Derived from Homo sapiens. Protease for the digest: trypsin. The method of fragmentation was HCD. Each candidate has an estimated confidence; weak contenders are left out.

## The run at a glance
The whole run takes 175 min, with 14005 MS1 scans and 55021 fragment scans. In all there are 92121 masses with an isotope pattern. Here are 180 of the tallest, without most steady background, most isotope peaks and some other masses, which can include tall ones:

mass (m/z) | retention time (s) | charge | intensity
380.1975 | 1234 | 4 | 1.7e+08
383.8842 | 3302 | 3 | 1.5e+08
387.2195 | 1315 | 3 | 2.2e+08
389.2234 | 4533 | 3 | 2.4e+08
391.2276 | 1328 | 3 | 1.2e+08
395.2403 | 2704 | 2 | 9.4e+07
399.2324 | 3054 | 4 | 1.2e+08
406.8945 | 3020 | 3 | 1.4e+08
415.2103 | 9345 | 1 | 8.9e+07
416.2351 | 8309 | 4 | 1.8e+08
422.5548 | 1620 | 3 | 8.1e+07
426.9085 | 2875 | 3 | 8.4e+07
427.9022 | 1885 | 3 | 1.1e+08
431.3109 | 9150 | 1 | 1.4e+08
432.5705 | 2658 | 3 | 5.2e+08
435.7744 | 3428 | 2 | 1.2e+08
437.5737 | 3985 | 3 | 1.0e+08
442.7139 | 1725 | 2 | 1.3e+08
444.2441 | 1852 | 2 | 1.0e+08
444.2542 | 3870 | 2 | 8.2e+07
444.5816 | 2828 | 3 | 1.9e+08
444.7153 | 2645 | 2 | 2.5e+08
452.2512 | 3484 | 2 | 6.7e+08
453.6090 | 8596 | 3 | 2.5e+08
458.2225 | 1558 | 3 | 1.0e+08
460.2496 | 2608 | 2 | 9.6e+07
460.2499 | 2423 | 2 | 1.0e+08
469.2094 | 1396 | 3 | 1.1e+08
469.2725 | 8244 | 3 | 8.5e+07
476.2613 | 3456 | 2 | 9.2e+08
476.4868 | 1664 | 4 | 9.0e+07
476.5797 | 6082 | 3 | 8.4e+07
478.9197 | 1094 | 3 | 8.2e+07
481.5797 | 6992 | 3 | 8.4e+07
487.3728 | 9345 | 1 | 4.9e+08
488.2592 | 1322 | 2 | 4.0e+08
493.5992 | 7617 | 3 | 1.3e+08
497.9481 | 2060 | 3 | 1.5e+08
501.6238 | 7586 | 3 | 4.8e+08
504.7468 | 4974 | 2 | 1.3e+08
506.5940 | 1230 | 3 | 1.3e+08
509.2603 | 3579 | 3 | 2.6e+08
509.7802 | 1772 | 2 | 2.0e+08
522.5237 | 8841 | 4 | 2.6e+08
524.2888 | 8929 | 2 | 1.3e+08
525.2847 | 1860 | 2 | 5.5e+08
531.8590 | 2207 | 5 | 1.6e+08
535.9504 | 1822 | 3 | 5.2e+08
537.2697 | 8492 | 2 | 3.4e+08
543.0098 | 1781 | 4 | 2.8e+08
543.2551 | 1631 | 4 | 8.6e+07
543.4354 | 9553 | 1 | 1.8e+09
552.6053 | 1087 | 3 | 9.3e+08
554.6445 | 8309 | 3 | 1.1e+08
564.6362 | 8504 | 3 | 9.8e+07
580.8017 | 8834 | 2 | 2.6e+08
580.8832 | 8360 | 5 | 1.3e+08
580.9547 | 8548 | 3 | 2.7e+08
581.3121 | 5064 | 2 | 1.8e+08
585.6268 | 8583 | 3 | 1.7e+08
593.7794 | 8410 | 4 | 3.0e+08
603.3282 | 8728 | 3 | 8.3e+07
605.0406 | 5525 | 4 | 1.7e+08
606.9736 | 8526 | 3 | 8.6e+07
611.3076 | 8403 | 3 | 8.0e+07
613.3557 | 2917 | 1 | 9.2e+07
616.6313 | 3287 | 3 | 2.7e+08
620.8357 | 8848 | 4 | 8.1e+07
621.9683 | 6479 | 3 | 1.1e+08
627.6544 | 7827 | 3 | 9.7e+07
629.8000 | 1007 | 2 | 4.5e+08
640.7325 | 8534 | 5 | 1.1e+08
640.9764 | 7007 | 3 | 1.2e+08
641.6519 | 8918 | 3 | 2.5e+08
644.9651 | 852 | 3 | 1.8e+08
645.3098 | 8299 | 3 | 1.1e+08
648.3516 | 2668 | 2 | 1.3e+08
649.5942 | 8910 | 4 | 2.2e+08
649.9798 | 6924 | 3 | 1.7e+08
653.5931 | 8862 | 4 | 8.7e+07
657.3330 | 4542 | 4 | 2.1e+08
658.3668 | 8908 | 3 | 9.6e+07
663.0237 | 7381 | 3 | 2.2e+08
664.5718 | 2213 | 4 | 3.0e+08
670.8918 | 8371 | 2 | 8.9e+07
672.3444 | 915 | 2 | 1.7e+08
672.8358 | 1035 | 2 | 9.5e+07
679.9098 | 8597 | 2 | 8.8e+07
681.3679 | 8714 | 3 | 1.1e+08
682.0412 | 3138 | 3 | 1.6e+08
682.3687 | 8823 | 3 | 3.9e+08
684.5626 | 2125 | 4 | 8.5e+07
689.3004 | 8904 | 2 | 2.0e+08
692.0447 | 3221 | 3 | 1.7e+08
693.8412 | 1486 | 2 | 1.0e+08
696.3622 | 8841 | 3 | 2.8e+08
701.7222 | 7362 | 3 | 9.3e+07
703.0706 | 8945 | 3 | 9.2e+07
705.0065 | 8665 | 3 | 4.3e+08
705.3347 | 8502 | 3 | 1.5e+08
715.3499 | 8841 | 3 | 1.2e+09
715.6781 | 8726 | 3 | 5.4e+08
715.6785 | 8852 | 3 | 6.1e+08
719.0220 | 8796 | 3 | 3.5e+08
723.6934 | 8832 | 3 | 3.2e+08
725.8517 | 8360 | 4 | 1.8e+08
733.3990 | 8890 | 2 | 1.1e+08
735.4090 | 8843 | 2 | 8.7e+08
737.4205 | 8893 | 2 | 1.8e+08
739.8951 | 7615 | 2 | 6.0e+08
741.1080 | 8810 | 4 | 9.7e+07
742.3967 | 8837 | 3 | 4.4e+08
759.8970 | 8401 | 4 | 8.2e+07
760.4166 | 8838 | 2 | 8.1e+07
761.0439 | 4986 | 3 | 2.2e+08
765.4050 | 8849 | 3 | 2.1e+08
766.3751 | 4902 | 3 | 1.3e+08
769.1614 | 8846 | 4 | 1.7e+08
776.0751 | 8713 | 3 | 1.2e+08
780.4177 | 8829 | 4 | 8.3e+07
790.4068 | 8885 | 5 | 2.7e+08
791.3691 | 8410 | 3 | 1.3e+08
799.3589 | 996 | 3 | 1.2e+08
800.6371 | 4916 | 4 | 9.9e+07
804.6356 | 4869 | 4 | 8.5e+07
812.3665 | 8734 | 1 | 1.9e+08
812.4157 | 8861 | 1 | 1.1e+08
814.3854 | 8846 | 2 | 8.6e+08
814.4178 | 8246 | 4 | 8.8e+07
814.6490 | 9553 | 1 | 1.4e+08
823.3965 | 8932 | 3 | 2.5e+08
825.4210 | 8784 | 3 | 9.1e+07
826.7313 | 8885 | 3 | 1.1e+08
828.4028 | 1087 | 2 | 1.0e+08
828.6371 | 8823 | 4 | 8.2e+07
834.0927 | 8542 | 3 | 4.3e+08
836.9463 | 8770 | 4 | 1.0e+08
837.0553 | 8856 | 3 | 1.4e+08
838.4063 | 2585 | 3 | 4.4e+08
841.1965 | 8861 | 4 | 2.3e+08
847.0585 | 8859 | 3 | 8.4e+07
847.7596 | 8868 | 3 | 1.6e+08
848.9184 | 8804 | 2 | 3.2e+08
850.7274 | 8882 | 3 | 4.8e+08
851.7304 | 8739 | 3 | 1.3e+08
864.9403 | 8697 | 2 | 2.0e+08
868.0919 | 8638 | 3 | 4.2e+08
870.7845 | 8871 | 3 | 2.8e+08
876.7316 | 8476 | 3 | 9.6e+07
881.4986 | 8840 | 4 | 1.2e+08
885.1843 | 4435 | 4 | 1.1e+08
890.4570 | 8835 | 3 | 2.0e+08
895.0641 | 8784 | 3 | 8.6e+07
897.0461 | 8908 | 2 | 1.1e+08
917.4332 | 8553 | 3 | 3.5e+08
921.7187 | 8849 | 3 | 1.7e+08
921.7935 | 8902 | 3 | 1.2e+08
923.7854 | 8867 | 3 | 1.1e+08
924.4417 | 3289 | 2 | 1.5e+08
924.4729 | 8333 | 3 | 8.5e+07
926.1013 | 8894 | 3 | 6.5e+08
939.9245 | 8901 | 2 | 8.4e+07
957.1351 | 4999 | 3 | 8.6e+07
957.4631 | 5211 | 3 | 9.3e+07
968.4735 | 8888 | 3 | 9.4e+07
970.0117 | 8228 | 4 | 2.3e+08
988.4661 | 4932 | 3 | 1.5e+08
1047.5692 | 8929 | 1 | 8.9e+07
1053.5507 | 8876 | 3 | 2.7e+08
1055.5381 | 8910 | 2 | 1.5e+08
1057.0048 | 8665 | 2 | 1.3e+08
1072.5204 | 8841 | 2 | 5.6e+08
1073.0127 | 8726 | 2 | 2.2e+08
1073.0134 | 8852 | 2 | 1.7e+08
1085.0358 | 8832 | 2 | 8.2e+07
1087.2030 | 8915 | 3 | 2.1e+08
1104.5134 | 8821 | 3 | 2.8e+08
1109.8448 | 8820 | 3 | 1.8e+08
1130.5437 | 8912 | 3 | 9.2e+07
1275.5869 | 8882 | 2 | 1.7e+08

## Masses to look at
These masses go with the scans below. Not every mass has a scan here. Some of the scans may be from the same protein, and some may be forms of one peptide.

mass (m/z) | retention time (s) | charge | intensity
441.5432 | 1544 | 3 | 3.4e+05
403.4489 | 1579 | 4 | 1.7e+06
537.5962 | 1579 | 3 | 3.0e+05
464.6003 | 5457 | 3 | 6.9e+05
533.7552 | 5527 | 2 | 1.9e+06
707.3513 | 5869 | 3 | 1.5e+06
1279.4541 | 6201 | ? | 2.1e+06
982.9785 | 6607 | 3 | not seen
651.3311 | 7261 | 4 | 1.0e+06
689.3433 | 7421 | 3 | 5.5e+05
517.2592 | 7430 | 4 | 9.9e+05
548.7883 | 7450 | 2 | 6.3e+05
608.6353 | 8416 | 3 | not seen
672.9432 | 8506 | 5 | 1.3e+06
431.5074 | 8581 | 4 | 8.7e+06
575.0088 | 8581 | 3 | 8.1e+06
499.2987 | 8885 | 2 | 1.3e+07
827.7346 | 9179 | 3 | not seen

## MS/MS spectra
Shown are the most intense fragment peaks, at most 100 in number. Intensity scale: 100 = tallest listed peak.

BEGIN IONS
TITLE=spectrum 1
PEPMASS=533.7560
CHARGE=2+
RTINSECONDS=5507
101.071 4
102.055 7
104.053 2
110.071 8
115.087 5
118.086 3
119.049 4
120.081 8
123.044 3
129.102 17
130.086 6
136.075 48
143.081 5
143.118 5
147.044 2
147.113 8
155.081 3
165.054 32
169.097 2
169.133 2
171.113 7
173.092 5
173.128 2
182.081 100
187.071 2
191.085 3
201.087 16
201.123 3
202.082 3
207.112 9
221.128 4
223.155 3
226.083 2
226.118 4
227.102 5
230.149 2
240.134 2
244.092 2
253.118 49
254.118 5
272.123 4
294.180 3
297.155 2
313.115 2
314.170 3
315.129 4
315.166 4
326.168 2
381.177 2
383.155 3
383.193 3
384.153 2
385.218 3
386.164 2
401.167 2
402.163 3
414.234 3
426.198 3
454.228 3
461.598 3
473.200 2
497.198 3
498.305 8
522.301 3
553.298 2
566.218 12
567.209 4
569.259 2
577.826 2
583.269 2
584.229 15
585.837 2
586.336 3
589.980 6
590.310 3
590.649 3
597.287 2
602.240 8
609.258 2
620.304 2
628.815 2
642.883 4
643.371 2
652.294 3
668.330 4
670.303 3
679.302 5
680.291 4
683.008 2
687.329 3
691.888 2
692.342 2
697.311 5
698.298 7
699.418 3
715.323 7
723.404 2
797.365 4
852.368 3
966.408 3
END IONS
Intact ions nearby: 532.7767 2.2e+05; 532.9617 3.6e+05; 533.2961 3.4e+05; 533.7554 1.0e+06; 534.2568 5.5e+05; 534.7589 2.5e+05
ID: EAAENSLVAY, probability 0.99
Protein: 14-3-3 protein epsilon (YWHAE, P62258)
Peak labels: 182.081 y1; 253.118 y2; 136.075 imm. Y; 201.087 b2; 584.229 b6-H2O; 602.240 b6; 698.298 b7-NH3; 715.323 b7; 171.113 VA internal; 102.055 a1; 173.092 a2; 115.087 AA-CO internal; 143.081 AA internal; 143.118 VA-CO internal; 697.311 b7-H2O; 315.166 NSL internal; 797.365 b8-NH3; 315.129 AEN internal; 272.123 b3; 383.155 b4-H2O; 497.198 b5-H2O; 201.123 SL internal; 687.329 a7; 414.234 NSLV internal; 202.082 NS internal; 402.163 AENS internal; 173.128 SL-CO internal; 244.092 EN internal; 297.155 NSL-H2O internal; 401.167 b4; 386.164 AAEN internal; 226.083 EN-H2O internal

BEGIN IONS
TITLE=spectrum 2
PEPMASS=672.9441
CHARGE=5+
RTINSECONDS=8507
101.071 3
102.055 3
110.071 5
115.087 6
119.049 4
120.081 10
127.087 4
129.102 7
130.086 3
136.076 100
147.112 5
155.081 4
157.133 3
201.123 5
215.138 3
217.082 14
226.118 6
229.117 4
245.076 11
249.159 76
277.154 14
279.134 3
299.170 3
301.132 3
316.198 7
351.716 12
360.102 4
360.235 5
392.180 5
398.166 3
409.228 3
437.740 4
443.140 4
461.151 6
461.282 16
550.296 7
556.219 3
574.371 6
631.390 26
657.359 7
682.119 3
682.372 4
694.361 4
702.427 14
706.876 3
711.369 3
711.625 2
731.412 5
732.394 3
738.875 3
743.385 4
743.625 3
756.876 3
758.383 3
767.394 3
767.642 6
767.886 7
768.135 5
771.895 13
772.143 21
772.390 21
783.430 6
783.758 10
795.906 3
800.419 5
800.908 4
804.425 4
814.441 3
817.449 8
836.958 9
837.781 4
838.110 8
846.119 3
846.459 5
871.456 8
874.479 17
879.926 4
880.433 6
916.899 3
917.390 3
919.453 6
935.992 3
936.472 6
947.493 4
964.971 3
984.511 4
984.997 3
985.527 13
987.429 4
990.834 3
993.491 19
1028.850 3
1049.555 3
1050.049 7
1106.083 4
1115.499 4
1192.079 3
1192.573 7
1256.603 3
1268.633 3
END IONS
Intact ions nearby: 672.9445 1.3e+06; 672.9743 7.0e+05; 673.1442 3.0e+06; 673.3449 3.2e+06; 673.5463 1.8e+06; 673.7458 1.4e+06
ID: YLDEDTIYHLQPSGRFVIGGPQGDAGLTGRK, probability 0.99
Protein: S-adenosylmethionine synthase isoform type-2 (MAT2A, P31153)
Peak labels: 136.076 imm. Y; 249.159 a2; 631.390 y6; 874.479 y9; 461.282 y4; 277.154 b2; 702.427 y7; 217.082 DT internal; 985.527 y20++; 351.716 y7++; 245.076 DE internal; 783.758 y23+++ isotope; 120.081 imm. F; 817.449 y8; 838.110 y24+++ isotope; 657.359 y20+++; 316.198 y6++; 550.296 y11++; 129.102 y1-H2O; 1050.049 y21++ isotope; 461.151 DEDT internal; 783.430 y23+++; 226.118 QP internal; 574.371 y5; 110.071 imm. H; 147.112 y1; 360.235 y3; 201.123 LD-CO internal; 392.180 b3; 800.419 y8-NH3; 229.117 LD internal; 984.511 y10-H2O; 837.781 y24+++; 947.493 y27+++; 1106.083 y22++; 127.087 GP-CO internal; 437.740 y9++; 155.081 GP internal; 360.102 DED internal; 398.166 PQGD internal; 1049.555 y21++; 130.086 y1-NH3; 102.055 imm. E; 409.228 y8++; 1028.850 y29+++; 215.138 TI internal; 101.071 imm. Q

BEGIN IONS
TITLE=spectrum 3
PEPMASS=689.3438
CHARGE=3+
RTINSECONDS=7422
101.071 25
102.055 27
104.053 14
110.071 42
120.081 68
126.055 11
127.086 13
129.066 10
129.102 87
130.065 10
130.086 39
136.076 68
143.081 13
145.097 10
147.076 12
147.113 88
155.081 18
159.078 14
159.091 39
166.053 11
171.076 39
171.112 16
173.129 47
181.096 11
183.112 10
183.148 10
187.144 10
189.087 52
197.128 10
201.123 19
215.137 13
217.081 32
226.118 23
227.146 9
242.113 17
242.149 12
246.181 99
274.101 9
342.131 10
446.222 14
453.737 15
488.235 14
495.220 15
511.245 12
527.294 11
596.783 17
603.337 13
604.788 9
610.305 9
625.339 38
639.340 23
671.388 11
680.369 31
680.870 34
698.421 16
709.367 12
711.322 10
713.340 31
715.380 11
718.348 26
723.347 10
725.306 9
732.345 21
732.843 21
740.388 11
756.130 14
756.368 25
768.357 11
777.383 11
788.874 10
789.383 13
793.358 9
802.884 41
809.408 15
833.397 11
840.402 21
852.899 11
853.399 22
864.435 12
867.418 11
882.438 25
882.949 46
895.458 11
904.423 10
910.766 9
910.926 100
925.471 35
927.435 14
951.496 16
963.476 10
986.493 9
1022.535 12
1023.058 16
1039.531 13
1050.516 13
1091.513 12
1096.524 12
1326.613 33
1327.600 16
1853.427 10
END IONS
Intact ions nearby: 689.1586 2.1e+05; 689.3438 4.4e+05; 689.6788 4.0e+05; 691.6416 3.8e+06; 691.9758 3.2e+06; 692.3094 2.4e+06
ID: SEGLYRVSGFTEHIEDVK, probability 0.90
Protein: Beta-chimaerin (CHN2, P52757)
Peak labels: 910.926 b16++; 246.181 y2; 147.113 y1; 129.102 y1-H2O; 136.076 imm. Y; 120.081 imm. F; 189.087 a2; 110.071 imm. H; 130.086 y1-NH3; 925.471 y16++; 1326.613 b12; 217.081 b2; 102.055 imm. E; 853.399 b15++; 732.843 b13++ isotope; 732.345 b13++; 495.220 HIED internal; 603.337 y5; 1096.524 b10; 740.388 y6; 788.874 b14++; 723.347 b13-H2O++; 274.101 b3

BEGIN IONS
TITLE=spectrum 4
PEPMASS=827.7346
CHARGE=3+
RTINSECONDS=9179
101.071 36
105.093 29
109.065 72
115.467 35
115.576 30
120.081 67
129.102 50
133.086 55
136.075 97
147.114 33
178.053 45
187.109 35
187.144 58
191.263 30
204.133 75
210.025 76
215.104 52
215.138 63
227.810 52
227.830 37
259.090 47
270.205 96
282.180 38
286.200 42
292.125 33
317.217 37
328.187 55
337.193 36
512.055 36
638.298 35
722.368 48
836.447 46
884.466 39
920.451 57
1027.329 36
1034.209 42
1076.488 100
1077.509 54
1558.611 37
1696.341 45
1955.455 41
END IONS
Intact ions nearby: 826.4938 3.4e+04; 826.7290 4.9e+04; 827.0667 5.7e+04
ID: unknown

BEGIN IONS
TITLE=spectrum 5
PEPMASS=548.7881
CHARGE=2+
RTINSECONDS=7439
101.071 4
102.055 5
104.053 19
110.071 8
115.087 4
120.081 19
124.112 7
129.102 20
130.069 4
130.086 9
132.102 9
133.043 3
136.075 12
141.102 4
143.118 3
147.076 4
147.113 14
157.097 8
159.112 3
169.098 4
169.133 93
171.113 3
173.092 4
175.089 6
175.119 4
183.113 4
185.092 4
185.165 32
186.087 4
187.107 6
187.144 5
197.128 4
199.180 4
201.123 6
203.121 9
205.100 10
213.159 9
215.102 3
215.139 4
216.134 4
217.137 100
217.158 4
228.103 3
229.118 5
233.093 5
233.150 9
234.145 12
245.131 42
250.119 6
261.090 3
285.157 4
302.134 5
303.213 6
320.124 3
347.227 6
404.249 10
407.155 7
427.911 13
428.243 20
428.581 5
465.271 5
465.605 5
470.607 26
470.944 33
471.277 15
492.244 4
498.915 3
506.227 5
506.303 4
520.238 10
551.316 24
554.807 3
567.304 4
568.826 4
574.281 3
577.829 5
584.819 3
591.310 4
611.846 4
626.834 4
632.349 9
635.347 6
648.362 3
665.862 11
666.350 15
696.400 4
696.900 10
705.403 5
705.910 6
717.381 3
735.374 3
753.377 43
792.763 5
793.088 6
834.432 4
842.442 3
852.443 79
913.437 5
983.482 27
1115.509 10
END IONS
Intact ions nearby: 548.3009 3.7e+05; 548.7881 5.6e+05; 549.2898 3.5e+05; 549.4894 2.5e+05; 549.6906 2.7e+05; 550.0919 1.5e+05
ID: IMVSDFGLSK, probability 0.99
Protein: Calcium/calmodulin-dependent protein kinase type 1B (PNCK, Q6P2M8)
Peak labels: 217.137 a2; 852.443 y8; 753.377 y7; 245.131 b2; 983.482 y9; 551.316 y5; 129.102 y1-H2O; 120.081 imm. F; 104.053 imm. M; 666.350 y6; 147.113 y1; 234.145 y2; 404.249 y4; 130.086 y1-NH3; 407.155 SDFG internal; 201.123 LS internal; 347.227 y3; 187.107 VS internal; 302.134 VSD internal; 169.098 VS-H2O internal; 183.113 LS-H2O internal; 216.134 y2-H2O; 834.432 y8-H2O; 492.244 y9++; 320.124 DFG internal; 171.113 GL internal; 143.118 GL-CO internal; 159.112 VS-CO internal; 735.374 y7-H2O

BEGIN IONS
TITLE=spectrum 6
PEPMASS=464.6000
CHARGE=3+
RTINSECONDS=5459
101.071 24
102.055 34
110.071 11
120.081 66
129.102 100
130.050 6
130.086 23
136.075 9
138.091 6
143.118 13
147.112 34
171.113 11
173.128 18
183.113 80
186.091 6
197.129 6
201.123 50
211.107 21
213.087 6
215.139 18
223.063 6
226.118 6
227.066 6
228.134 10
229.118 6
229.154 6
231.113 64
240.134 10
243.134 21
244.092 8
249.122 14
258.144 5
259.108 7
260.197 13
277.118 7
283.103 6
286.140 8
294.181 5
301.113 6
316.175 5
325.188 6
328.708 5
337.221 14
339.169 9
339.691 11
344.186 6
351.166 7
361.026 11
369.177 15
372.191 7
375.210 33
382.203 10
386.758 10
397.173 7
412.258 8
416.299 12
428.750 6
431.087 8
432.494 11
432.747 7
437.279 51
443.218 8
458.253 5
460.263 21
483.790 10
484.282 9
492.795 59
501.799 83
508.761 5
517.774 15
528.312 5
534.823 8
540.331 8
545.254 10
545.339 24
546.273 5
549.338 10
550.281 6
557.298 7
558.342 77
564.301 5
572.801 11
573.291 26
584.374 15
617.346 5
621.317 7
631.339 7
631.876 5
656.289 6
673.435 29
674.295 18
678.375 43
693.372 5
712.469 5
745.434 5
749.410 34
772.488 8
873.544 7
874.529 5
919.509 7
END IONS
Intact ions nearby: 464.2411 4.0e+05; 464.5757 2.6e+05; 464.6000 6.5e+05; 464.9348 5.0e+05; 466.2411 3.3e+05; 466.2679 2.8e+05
ID: EFLETVKELRK, probability 0.98
Protein: Core histone macro-H2A.2 (MACROH2A2, Q9P0M6)
Peak labels: 129.102 y1-H2O; 501.799 y8++; 558.342 y9++; 120.081 imm. F; 492.795 y8-H2O++; 437.279 y7++; 147.112 y1; 102.055 a1; 673.435 y5; 545.339 y4; 130.086 y1-NH3; 337.221 y5++; 249.122 a2; 416.299 y3; 386.758 y6++; 549.338 y9-H2O++; 259.108 b2-H2O; 873.544 y7; 372.191 b3-H2O; 277.118 b2; 528.312 y4-NH3; 631.876 y10++; 328.708 y5-NH3++

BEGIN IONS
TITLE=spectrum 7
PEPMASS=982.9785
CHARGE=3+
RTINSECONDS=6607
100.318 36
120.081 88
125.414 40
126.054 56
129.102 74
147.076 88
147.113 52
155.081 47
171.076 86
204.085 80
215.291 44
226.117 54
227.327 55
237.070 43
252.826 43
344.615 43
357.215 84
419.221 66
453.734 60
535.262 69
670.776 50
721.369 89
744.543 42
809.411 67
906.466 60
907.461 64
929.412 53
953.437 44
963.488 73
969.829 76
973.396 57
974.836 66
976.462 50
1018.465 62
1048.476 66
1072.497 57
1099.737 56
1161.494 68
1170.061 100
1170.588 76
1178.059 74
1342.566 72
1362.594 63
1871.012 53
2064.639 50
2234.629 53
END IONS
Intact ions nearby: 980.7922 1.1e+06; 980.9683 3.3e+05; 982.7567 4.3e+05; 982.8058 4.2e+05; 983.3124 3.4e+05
ID: no reliable match

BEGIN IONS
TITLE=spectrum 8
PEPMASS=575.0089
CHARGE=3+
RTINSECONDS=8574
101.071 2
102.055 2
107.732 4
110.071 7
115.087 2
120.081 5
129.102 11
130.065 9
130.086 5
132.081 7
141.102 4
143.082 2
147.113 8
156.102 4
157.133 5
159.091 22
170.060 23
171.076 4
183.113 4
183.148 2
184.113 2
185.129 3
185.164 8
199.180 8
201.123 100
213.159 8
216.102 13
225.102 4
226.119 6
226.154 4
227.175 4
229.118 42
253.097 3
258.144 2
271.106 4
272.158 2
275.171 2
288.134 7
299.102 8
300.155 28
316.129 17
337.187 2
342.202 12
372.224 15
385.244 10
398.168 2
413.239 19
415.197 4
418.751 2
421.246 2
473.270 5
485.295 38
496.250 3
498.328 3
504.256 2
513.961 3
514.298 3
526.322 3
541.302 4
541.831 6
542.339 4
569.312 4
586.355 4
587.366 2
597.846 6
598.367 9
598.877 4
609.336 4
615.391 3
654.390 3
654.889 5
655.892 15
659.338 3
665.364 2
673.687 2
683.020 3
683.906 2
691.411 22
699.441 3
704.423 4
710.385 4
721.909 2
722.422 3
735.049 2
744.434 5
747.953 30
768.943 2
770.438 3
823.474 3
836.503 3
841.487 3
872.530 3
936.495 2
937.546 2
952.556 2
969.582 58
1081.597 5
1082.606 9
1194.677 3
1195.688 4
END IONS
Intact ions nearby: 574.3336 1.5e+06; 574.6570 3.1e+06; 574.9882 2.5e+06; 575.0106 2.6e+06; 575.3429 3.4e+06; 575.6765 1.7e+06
ID: DILADLIPKEQARIK, probability 0.99
Protein: Citrate synthase, mitochondrial (CS, O75390)
Peak labels: 201.123 a2; 969.582 y8; 229.118 b2; 485.295 y8++; 747.953 y13++; 300.155 LAD internal; 691.411 y12++; 413.239 b4; 655.892 y11++; 342.202 b3; 129.102 y1-H2O; 385.244 a4; 598.367 y5-NH3; 199.180 IL-CO internal; 147.113 y1; 157.133 LA-CO internal; 744.434 y6; 130.086 y1-NH3; 227.175 IL internal; 226.154 PK internal; 185.129 LA internal; 615.391 y5; 872.530 y7; 102.055 imm. E; 952.556 y8-NH3; 101.071 imm. Q; 258.144 KE internal
Further peaks fit a co-eluting peptide: WEVLIGSTHILTPQK, 3+, precursor 574.66. Ions: 275.171 y2; 316.129 b2; 372.224 y3; 415.197 b3; 473.270 y4; 586.355 y5; 699.441 y6; 836.503 y7; 937.546 y8; 1081.597 y10; 1194.677 y11

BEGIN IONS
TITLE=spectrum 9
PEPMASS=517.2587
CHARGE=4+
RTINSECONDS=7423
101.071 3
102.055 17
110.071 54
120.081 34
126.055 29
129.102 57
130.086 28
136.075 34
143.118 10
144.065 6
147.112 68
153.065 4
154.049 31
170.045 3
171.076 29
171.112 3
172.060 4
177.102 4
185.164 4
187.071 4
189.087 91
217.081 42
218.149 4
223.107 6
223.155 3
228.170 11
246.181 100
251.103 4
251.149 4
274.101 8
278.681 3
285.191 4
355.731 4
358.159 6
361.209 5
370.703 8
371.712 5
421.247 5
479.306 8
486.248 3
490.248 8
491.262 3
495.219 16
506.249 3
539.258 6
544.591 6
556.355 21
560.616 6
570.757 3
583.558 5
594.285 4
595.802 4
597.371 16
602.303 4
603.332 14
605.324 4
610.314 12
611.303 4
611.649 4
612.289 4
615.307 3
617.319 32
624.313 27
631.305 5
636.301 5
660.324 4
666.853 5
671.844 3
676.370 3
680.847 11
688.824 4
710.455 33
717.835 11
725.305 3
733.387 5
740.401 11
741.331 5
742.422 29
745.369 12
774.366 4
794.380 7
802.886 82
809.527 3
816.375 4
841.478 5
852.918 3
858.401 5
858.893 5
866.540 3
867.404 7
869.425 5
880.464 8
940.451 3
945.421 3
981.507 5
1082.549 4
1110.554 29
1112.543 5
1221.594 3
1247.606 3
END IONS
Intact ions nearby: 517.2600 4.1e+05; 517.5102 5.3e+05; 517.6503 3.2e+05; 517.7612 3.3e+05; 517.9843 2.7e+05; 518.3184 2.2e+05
Same neutral mass as scan 3, in a different charge state and at about the same time. Recurring here: scan 3's b2, b3, y1, y2, y5 and y6.
ID: SEGLYRVSGFTEHIEDVK, probability 0.99
Protein: Beta-chimaerin (CHN2, P52757)
Peak labels: 246.181 y2; 189.087 a2; 147.112 y1; 129.102 y1-H2O; 110.071 imm. H; 217.081 b2; 120.081 imm. F; 136.075 imm. Y; 617.319 y16+++; 130.086 y1-NH3; 102.055 imm. E; 495.219 HIED internal; 603.332 y5; 228.170 y2-H2O; 740.401 y6; 680.847 y12++; 143.118 GL-CO internal; 490.248 y4; 370.703 y6++; 274.101 b3; 560.616 y14+++; 358.159 IED internal; 631.305 y11++; 869.425 y7; 361.209 y3; 251.149 HI internal; 187.071 EG internal; 660.324 y17+++; 171.112 GL internal; 223.155 HI-CO internal; 671.844 y12-H2O++

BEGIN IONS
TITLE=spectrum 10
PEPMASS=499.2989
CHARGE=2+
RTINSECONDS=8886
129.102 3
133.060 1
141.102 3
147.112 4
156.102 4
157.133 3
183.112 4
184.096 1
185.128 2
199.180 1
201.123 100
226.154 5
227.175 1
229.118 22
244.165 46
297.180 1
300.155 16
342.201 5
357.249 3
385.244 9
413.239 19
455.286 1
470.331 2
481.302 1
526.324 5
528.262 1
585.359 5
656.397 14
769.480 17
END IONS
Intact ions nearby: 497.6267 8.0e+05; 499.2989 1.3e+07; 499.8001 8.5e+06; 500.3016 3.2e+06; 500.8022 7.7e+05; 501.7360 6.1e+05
Compared with scan 8, the neutral mass is about 725.42 Da lighter. Recurring here: that scan's b2, b3, b4 and y1. Moved by the same mass, divided by the ion's charge: that scan's y8 to 244.165 (y2 here), y13++ to 385.244 (y7++ here).
ID: DILADLIPK, probability 0.99
Protein: Citrate synthase, mitochondrial (CS, O75390)
Peak labels: 201.123 a2; 244.165 y2; 229.118 b2; 413.239 b4; 769.480 y7; 300.155 LAD internal; 656.397 y6; 385.244 y7++; 226.154 y2-H2O; 585.359 y5; 342.201 b3; 147.112 y1; 129.102 y1-H2O; 157.133 LA-CO internal; 357.249 y3; 470.331 y4; 185.128 LA internal; 227.175 IL internal; 199.180 IL-CO internal; 528.262 b5

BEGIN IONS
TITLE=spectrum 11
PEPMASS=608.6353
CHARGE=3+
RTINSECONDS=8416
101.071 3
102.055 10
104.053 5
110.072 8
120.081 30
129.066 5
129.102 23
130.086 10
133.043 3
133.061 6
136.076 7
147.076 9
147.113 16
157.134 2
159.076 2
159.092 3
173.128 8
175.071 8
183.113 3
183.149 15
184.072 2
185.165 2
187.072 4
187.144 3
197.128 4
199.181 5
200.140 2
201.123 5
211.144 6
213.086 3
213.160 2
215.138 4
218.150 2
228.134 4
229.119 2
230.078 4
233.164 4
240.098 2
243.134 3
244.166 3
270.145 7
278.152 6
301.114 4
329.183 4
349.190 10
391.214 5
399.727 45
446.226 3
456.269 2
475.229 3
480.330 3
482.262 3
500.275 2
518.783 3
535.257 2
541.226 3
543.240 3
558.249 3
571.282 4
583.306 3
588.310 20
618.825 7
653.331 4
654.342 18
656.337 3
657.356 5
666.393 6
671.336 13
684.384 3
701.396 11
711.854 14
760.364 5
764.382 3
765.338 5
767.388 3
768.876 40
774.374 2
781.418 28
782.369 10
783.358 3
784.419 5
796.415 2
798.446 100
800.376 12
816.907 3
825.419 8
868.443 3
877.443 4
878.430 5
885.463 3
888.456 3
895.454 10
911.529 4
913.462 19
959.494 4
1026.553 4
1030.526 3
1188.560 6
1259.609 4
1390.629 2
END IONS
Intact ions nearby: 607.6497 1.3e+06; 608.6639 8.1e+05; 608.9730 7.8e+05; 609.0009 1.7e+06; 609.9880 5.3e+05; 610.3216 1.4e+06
ID: SSINDAAEFRVVADAMK, probability 0.99
Protein: Unconventional myosin-Id (MYO1D, O94832)
Peak labels: 768.876 y14++; 120.081 imm. F; 129.102 y1-H2O; 654.342 y12++; 147.113 y1; 711.854 y13++; 102.055 imm. E; 349.190 y3; 130.086 y1-NH3; 147.076 a2; 825.419 y15++; 175.071 b2; 618.825 y11++; 270.145 b3-H2O; 278.152 y2; 760.364 y14-NH3++; 104.053 imm. M; 301.114 NDA internal; 518.783 y9++; 583.306 y10++; 816.907 y15-NH3++; 535.257 y5

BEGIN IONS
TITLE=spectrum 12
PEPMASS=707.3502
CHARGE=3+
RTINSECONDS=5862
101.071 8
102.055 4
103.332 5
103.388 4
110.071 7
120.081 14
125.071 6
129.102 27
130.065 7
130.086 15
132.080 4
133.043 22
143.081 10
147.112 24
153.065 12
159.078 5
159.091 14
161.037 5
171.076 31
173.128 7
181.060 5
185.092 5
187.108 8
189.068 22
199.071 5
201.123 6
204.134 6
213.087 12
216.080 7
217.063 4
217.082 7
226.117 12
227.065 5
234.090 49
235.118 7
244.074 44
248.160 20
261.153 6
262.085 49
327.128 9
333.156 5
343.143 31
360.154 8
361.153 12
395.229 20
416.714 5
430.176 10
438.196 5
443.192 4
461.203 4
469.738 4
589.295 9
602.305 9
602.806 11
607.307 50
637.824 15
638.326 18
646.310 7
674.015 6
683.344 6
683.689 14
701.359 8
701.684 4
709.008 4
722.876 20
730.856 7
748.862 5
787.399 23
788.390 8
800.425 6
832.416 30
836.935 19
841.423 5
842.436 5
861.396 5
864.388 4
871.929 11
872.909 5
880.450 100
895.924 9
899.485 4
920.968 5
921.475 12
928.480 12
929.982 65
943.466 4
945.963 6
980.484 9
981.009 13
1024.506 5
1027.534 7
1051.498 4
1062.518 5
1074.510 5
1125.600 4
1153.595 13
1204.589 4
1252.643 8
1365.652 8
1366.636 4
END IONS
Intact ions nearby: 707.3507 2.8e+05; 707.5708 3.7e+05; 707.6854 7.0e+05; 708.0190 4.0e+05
ID: C[Carbamidomethyl]TVSVETRLNQPQPDFTK, probability 0.99
Protein: Unconventional myosin-Id (MYO1D, O94832)
Peak labels: 880.450 y15++; 929.982 y16++; 607.307 y5; 234.090 a2; 262.085 b2; 244.074 b2-H2O; 343.143 b3-H2O; 832.416 y7; 129.102 y1-H2O; 147.112 y1; 787.399 y13++; 133.043 a1; 395.229 y3; 722.876 y12++; 248.160 y2; 836.935 y14++; 130.086 y1-NH3; 120.081 imm. F; 213.087 PD internal; 226.117 QP internal; 921.475 y16-NH3++; 361.153 b3; 871.929 y15-NH3++; 430.176 b4-H2O; 589.295 y5-H2O; 187.108 VS internal; 101.071 imm. Q; 360.154 PDF internal; 173.128 TV-CO internal; 201.123 TV internal; 1074.510 y9; 185.092 PD-CO internal; 416.714 y7++; 333.156 a3; 748.862 b13-NH3++; 438.196 PQPD internal; 102.055 imm. E; 461.203 PDFT internal

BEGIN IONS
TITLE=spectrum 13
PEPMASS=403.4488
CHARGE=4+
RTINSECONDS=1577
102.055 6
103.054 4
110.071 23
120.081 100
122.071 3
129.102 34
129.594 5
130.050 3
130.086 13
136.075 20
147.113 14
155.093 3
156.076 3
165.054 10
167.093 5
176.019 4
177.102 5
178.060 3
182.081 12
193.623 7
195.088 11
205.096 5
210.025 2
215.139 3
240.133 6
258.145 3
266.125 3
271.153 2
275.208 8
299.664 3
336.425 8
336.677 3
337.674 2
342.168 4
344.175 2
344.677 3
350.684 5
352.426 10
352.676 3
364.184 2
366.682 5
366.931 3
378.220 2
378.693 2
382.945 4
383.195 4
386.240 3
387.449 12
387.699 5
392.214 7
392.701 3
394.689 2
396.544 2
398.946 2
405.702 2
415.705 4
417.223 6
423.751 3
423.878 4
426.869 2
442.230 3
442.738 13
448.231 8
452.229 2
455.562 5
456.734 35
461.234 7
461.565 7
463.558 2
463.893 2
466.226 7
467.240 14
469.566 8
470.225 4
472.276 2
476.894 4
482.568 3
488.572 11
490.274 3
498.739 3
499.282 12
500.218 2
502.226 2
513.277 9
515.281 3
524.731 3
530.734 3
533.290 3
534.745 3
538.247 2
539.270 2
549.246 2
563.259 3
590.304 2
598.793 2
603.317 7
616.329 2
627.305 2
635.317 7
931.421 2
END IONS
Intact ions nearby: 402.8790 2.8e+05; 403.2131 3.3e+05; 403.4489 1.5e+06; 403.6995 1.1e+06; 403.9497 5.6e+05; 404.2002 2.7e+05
ID: FGHGRFQTM[Oxidation]EEKK, probability 0.99
Protein: Large ribosomal subunit protein uL3 (RPL3, P39023)
Peak labels: 120.081 imm. F; 129.102 y1-H2O; 110.071 imm. H; 147.113 y1; 130.086 y1-NH3; 387.449 precursor-CH4SO++++; 488.572 y12+++; 352.426 y11++++; 469.566 y11+++; 275.208 y2; 193.623 y3-H2O++; 635.317 y10++; 603.317 y10-CH4SO++; 466.226 b8++; 102.055 imm. E; 177.102 a2; 205.096 b2; 366.682 y12++++; 387.699 precursor-CH4SO++++ isotope; 129.594 y2-NH3++; 415.705 b7++; 423.878 y10+++; 515.281 y4-H2O; 352.676 y11++++ isotope; 258.145 y4-H2O++; 386.240 y3-H2O; 533.290 y4; 366.931 y12++++ isotope; 530.734 b9-H2O++; 538.247 b5-NH3; 616.329 y5-CH4SO; 398.946 precursor-H2O++++

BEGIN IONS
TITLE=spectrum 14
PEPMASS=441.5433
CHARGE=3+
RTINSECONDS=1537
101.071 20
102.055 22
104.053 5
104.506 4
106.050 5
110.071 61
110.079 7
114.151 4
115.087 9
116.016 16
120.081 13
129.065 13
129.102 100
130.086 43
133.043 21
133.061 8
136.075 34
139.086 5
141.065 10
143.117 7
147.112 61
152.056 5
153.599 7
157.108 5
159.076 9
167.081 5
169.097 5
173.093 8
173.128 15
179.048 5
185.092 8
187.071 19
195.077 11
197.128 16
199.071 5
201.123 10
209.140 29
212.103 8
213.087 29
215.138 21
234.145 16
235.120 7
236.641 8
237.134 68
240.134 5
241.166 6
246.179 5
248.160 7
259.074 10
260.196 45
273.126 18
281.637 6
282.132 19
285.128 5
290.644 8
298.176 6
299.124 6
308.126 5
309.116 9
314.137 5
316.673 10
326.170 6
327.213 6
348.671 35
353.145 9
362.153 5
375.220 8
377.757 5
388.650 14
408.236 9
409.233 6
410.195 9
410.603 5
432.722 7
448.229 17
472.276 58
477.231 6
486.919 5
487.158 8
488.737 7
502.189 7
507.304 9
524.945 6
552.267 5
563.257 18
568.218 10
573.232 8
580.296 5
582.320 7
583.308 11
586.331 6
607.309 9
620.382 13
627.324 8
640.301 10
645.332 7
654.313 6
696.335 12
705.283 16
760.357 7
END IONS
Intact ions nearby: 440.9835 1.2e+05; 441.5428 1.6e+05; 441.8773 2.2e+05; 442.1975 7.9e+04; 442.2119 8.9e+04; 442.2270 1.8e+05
ID: HVPNDC[Carbamidomethyl]QPDLK, probability 0.99
Protein: Beta-chimaerin (CHN2, P52757)
Peak labels: 129.102 y1-H2O; 237.134 b2; 147.112 y1; 110.071 imm. H; 472.276 y4; 260.196 y2; 130.086 y1-NH3; 209.140 a2; 133.043 imm. C(cam); 101.071 imm. Q; 282.132 b5++; 563.257 b5; 273.126 b5-H2O++; 448.229 b4; 583.308 y5-NH3; 353.145 b6-H2O++; 375.220 y3; 236.641 y4++; 487.158 PNDC[Carbamidomethyl] internal; 760.357 y6; 582.320 y5-H2O; 326.170 PDL internal

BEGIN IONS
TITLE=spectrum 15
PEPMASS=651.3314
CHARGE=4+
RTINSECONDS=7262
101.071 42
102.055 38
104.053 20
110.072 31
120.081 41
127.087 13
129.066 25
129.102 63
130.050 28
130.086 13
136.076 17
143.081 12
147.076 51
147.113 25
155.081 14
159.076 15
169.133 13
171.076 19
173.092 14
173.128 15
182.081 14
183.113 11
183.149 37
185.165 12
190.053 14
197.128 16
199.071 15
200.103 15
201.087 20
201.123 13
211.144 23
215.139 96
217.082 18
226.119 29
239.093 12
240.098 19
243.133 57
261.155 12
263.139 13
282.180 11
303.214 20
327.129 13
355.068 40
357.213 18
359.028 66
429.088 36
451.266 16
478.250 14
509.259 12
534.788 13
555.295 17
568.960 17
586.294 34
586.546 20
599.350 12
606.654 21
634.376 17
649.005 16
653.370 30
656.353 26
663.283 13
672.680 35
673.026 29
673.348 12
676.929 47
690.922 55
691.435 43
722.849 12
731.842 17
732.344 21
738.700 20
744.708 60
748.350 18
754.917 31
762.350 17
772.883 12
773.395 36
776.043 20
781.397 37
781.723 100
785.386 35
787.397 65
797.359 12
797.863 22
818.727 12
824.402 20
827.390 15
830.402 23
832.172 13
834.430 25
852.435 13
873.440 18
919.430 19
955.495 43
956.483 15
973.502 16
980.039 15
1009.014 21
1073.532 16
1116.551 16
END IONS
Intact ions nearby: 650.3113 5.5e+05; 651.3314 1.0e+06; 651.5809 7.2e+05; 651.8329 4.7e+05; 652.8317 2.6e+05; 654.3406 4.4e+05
ID: LEQSEAQLGRGSFMLGLETHDRK, probability 0.99
Protein: COP9 signalosome complex subunit 5 (COPS5, Q92905)
Peak labels: 215.139 a2; 787.397 y21+++; 129.102 y1-H2O; 744.708 y20+++; 243.133 b2; 955.495 y8; 101.071 imm. Q; 120.081 imm. F; 102.055 imm. E; 785.386 y6; 672.680 y18+++; 110.072 imm. H; 656.353 y5; 147.113 y1; 830.402 y22+++; 303.214 y2; 824.402 b15++; 104.053 imm. M; 555.295 y4; 649.005 y17+++; 1116.551 y20++; 956.483 b9; 478.250 y8++; 852.435 y15++; 130.086 y1-NH3; 534.788 y9++

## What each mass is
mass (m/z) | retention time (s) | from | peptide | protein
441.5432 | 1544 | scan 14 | HVPNDC[Carbamidomethyl]QPDLK | CHN2
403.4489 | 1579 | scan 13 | FGHGRFQTM[Oxidation]EEKK | RPL3
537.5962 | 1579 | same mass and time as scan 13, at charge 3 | FGHGRFQTM[Oxidation]EEKK | RPL3
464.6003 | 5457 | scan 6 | EFLETVKELRK | MACROH2A2
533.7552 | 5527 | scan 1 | EAAENSLVAY | YWHAE
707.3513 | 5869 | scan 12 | C[Carbamidomethyl]TVSVETRLNQPQPDFTK | MYO1D
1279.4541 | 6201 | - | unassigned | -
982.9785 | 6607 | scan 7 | unassigned | -
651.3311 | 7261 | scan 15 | LEQSEAQLGRGSFMLGLETHDRK | COPS5
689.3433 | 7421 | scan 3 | SEGLYRVSGFTEHIEDVK | CHN2
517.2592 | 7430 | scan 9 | SEGLYRVSGFTEHIEDVK | CHN2
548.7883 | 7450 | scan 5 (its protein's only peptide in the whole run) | IMVSDFGLSK | PNCK (rests on one peptide)
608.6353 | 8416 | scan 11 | SSINDAAEFRVVADAMK | MYO1D
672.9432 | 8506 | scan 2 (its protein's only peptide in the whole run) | YLDEDTIYHLQPSGRFVIGGPQGDAGLTGRK | MAT2A (rests on one peptide)
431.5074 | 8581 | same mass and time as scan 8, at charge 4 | DILADLIPKEQARIK | CS
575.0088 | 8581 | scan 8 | DILADLIPKEQARIK | CS
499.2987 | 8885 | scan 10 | DILADLIPK | CS
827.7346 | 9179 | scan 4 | unassigned | -

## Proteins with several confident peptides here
- Scans 3, 9 and 14: 2 peptides of Beta-chimaerin (CHN2, P52757). These scans cover residues 259-269 and 308-325 of its 468 residues.
- Scans 8 and 10: 2 peptides of Citrate synthase, mitochondrial (CS, O75390). These scans cover residues 35-49 of its 466 residues.
- Scans 11 and 12: 2 peptides of Unconventional myosin-Id (MYO1D, O94832). These scans cover residues 239-255 and 977-994 of its 1006 residues.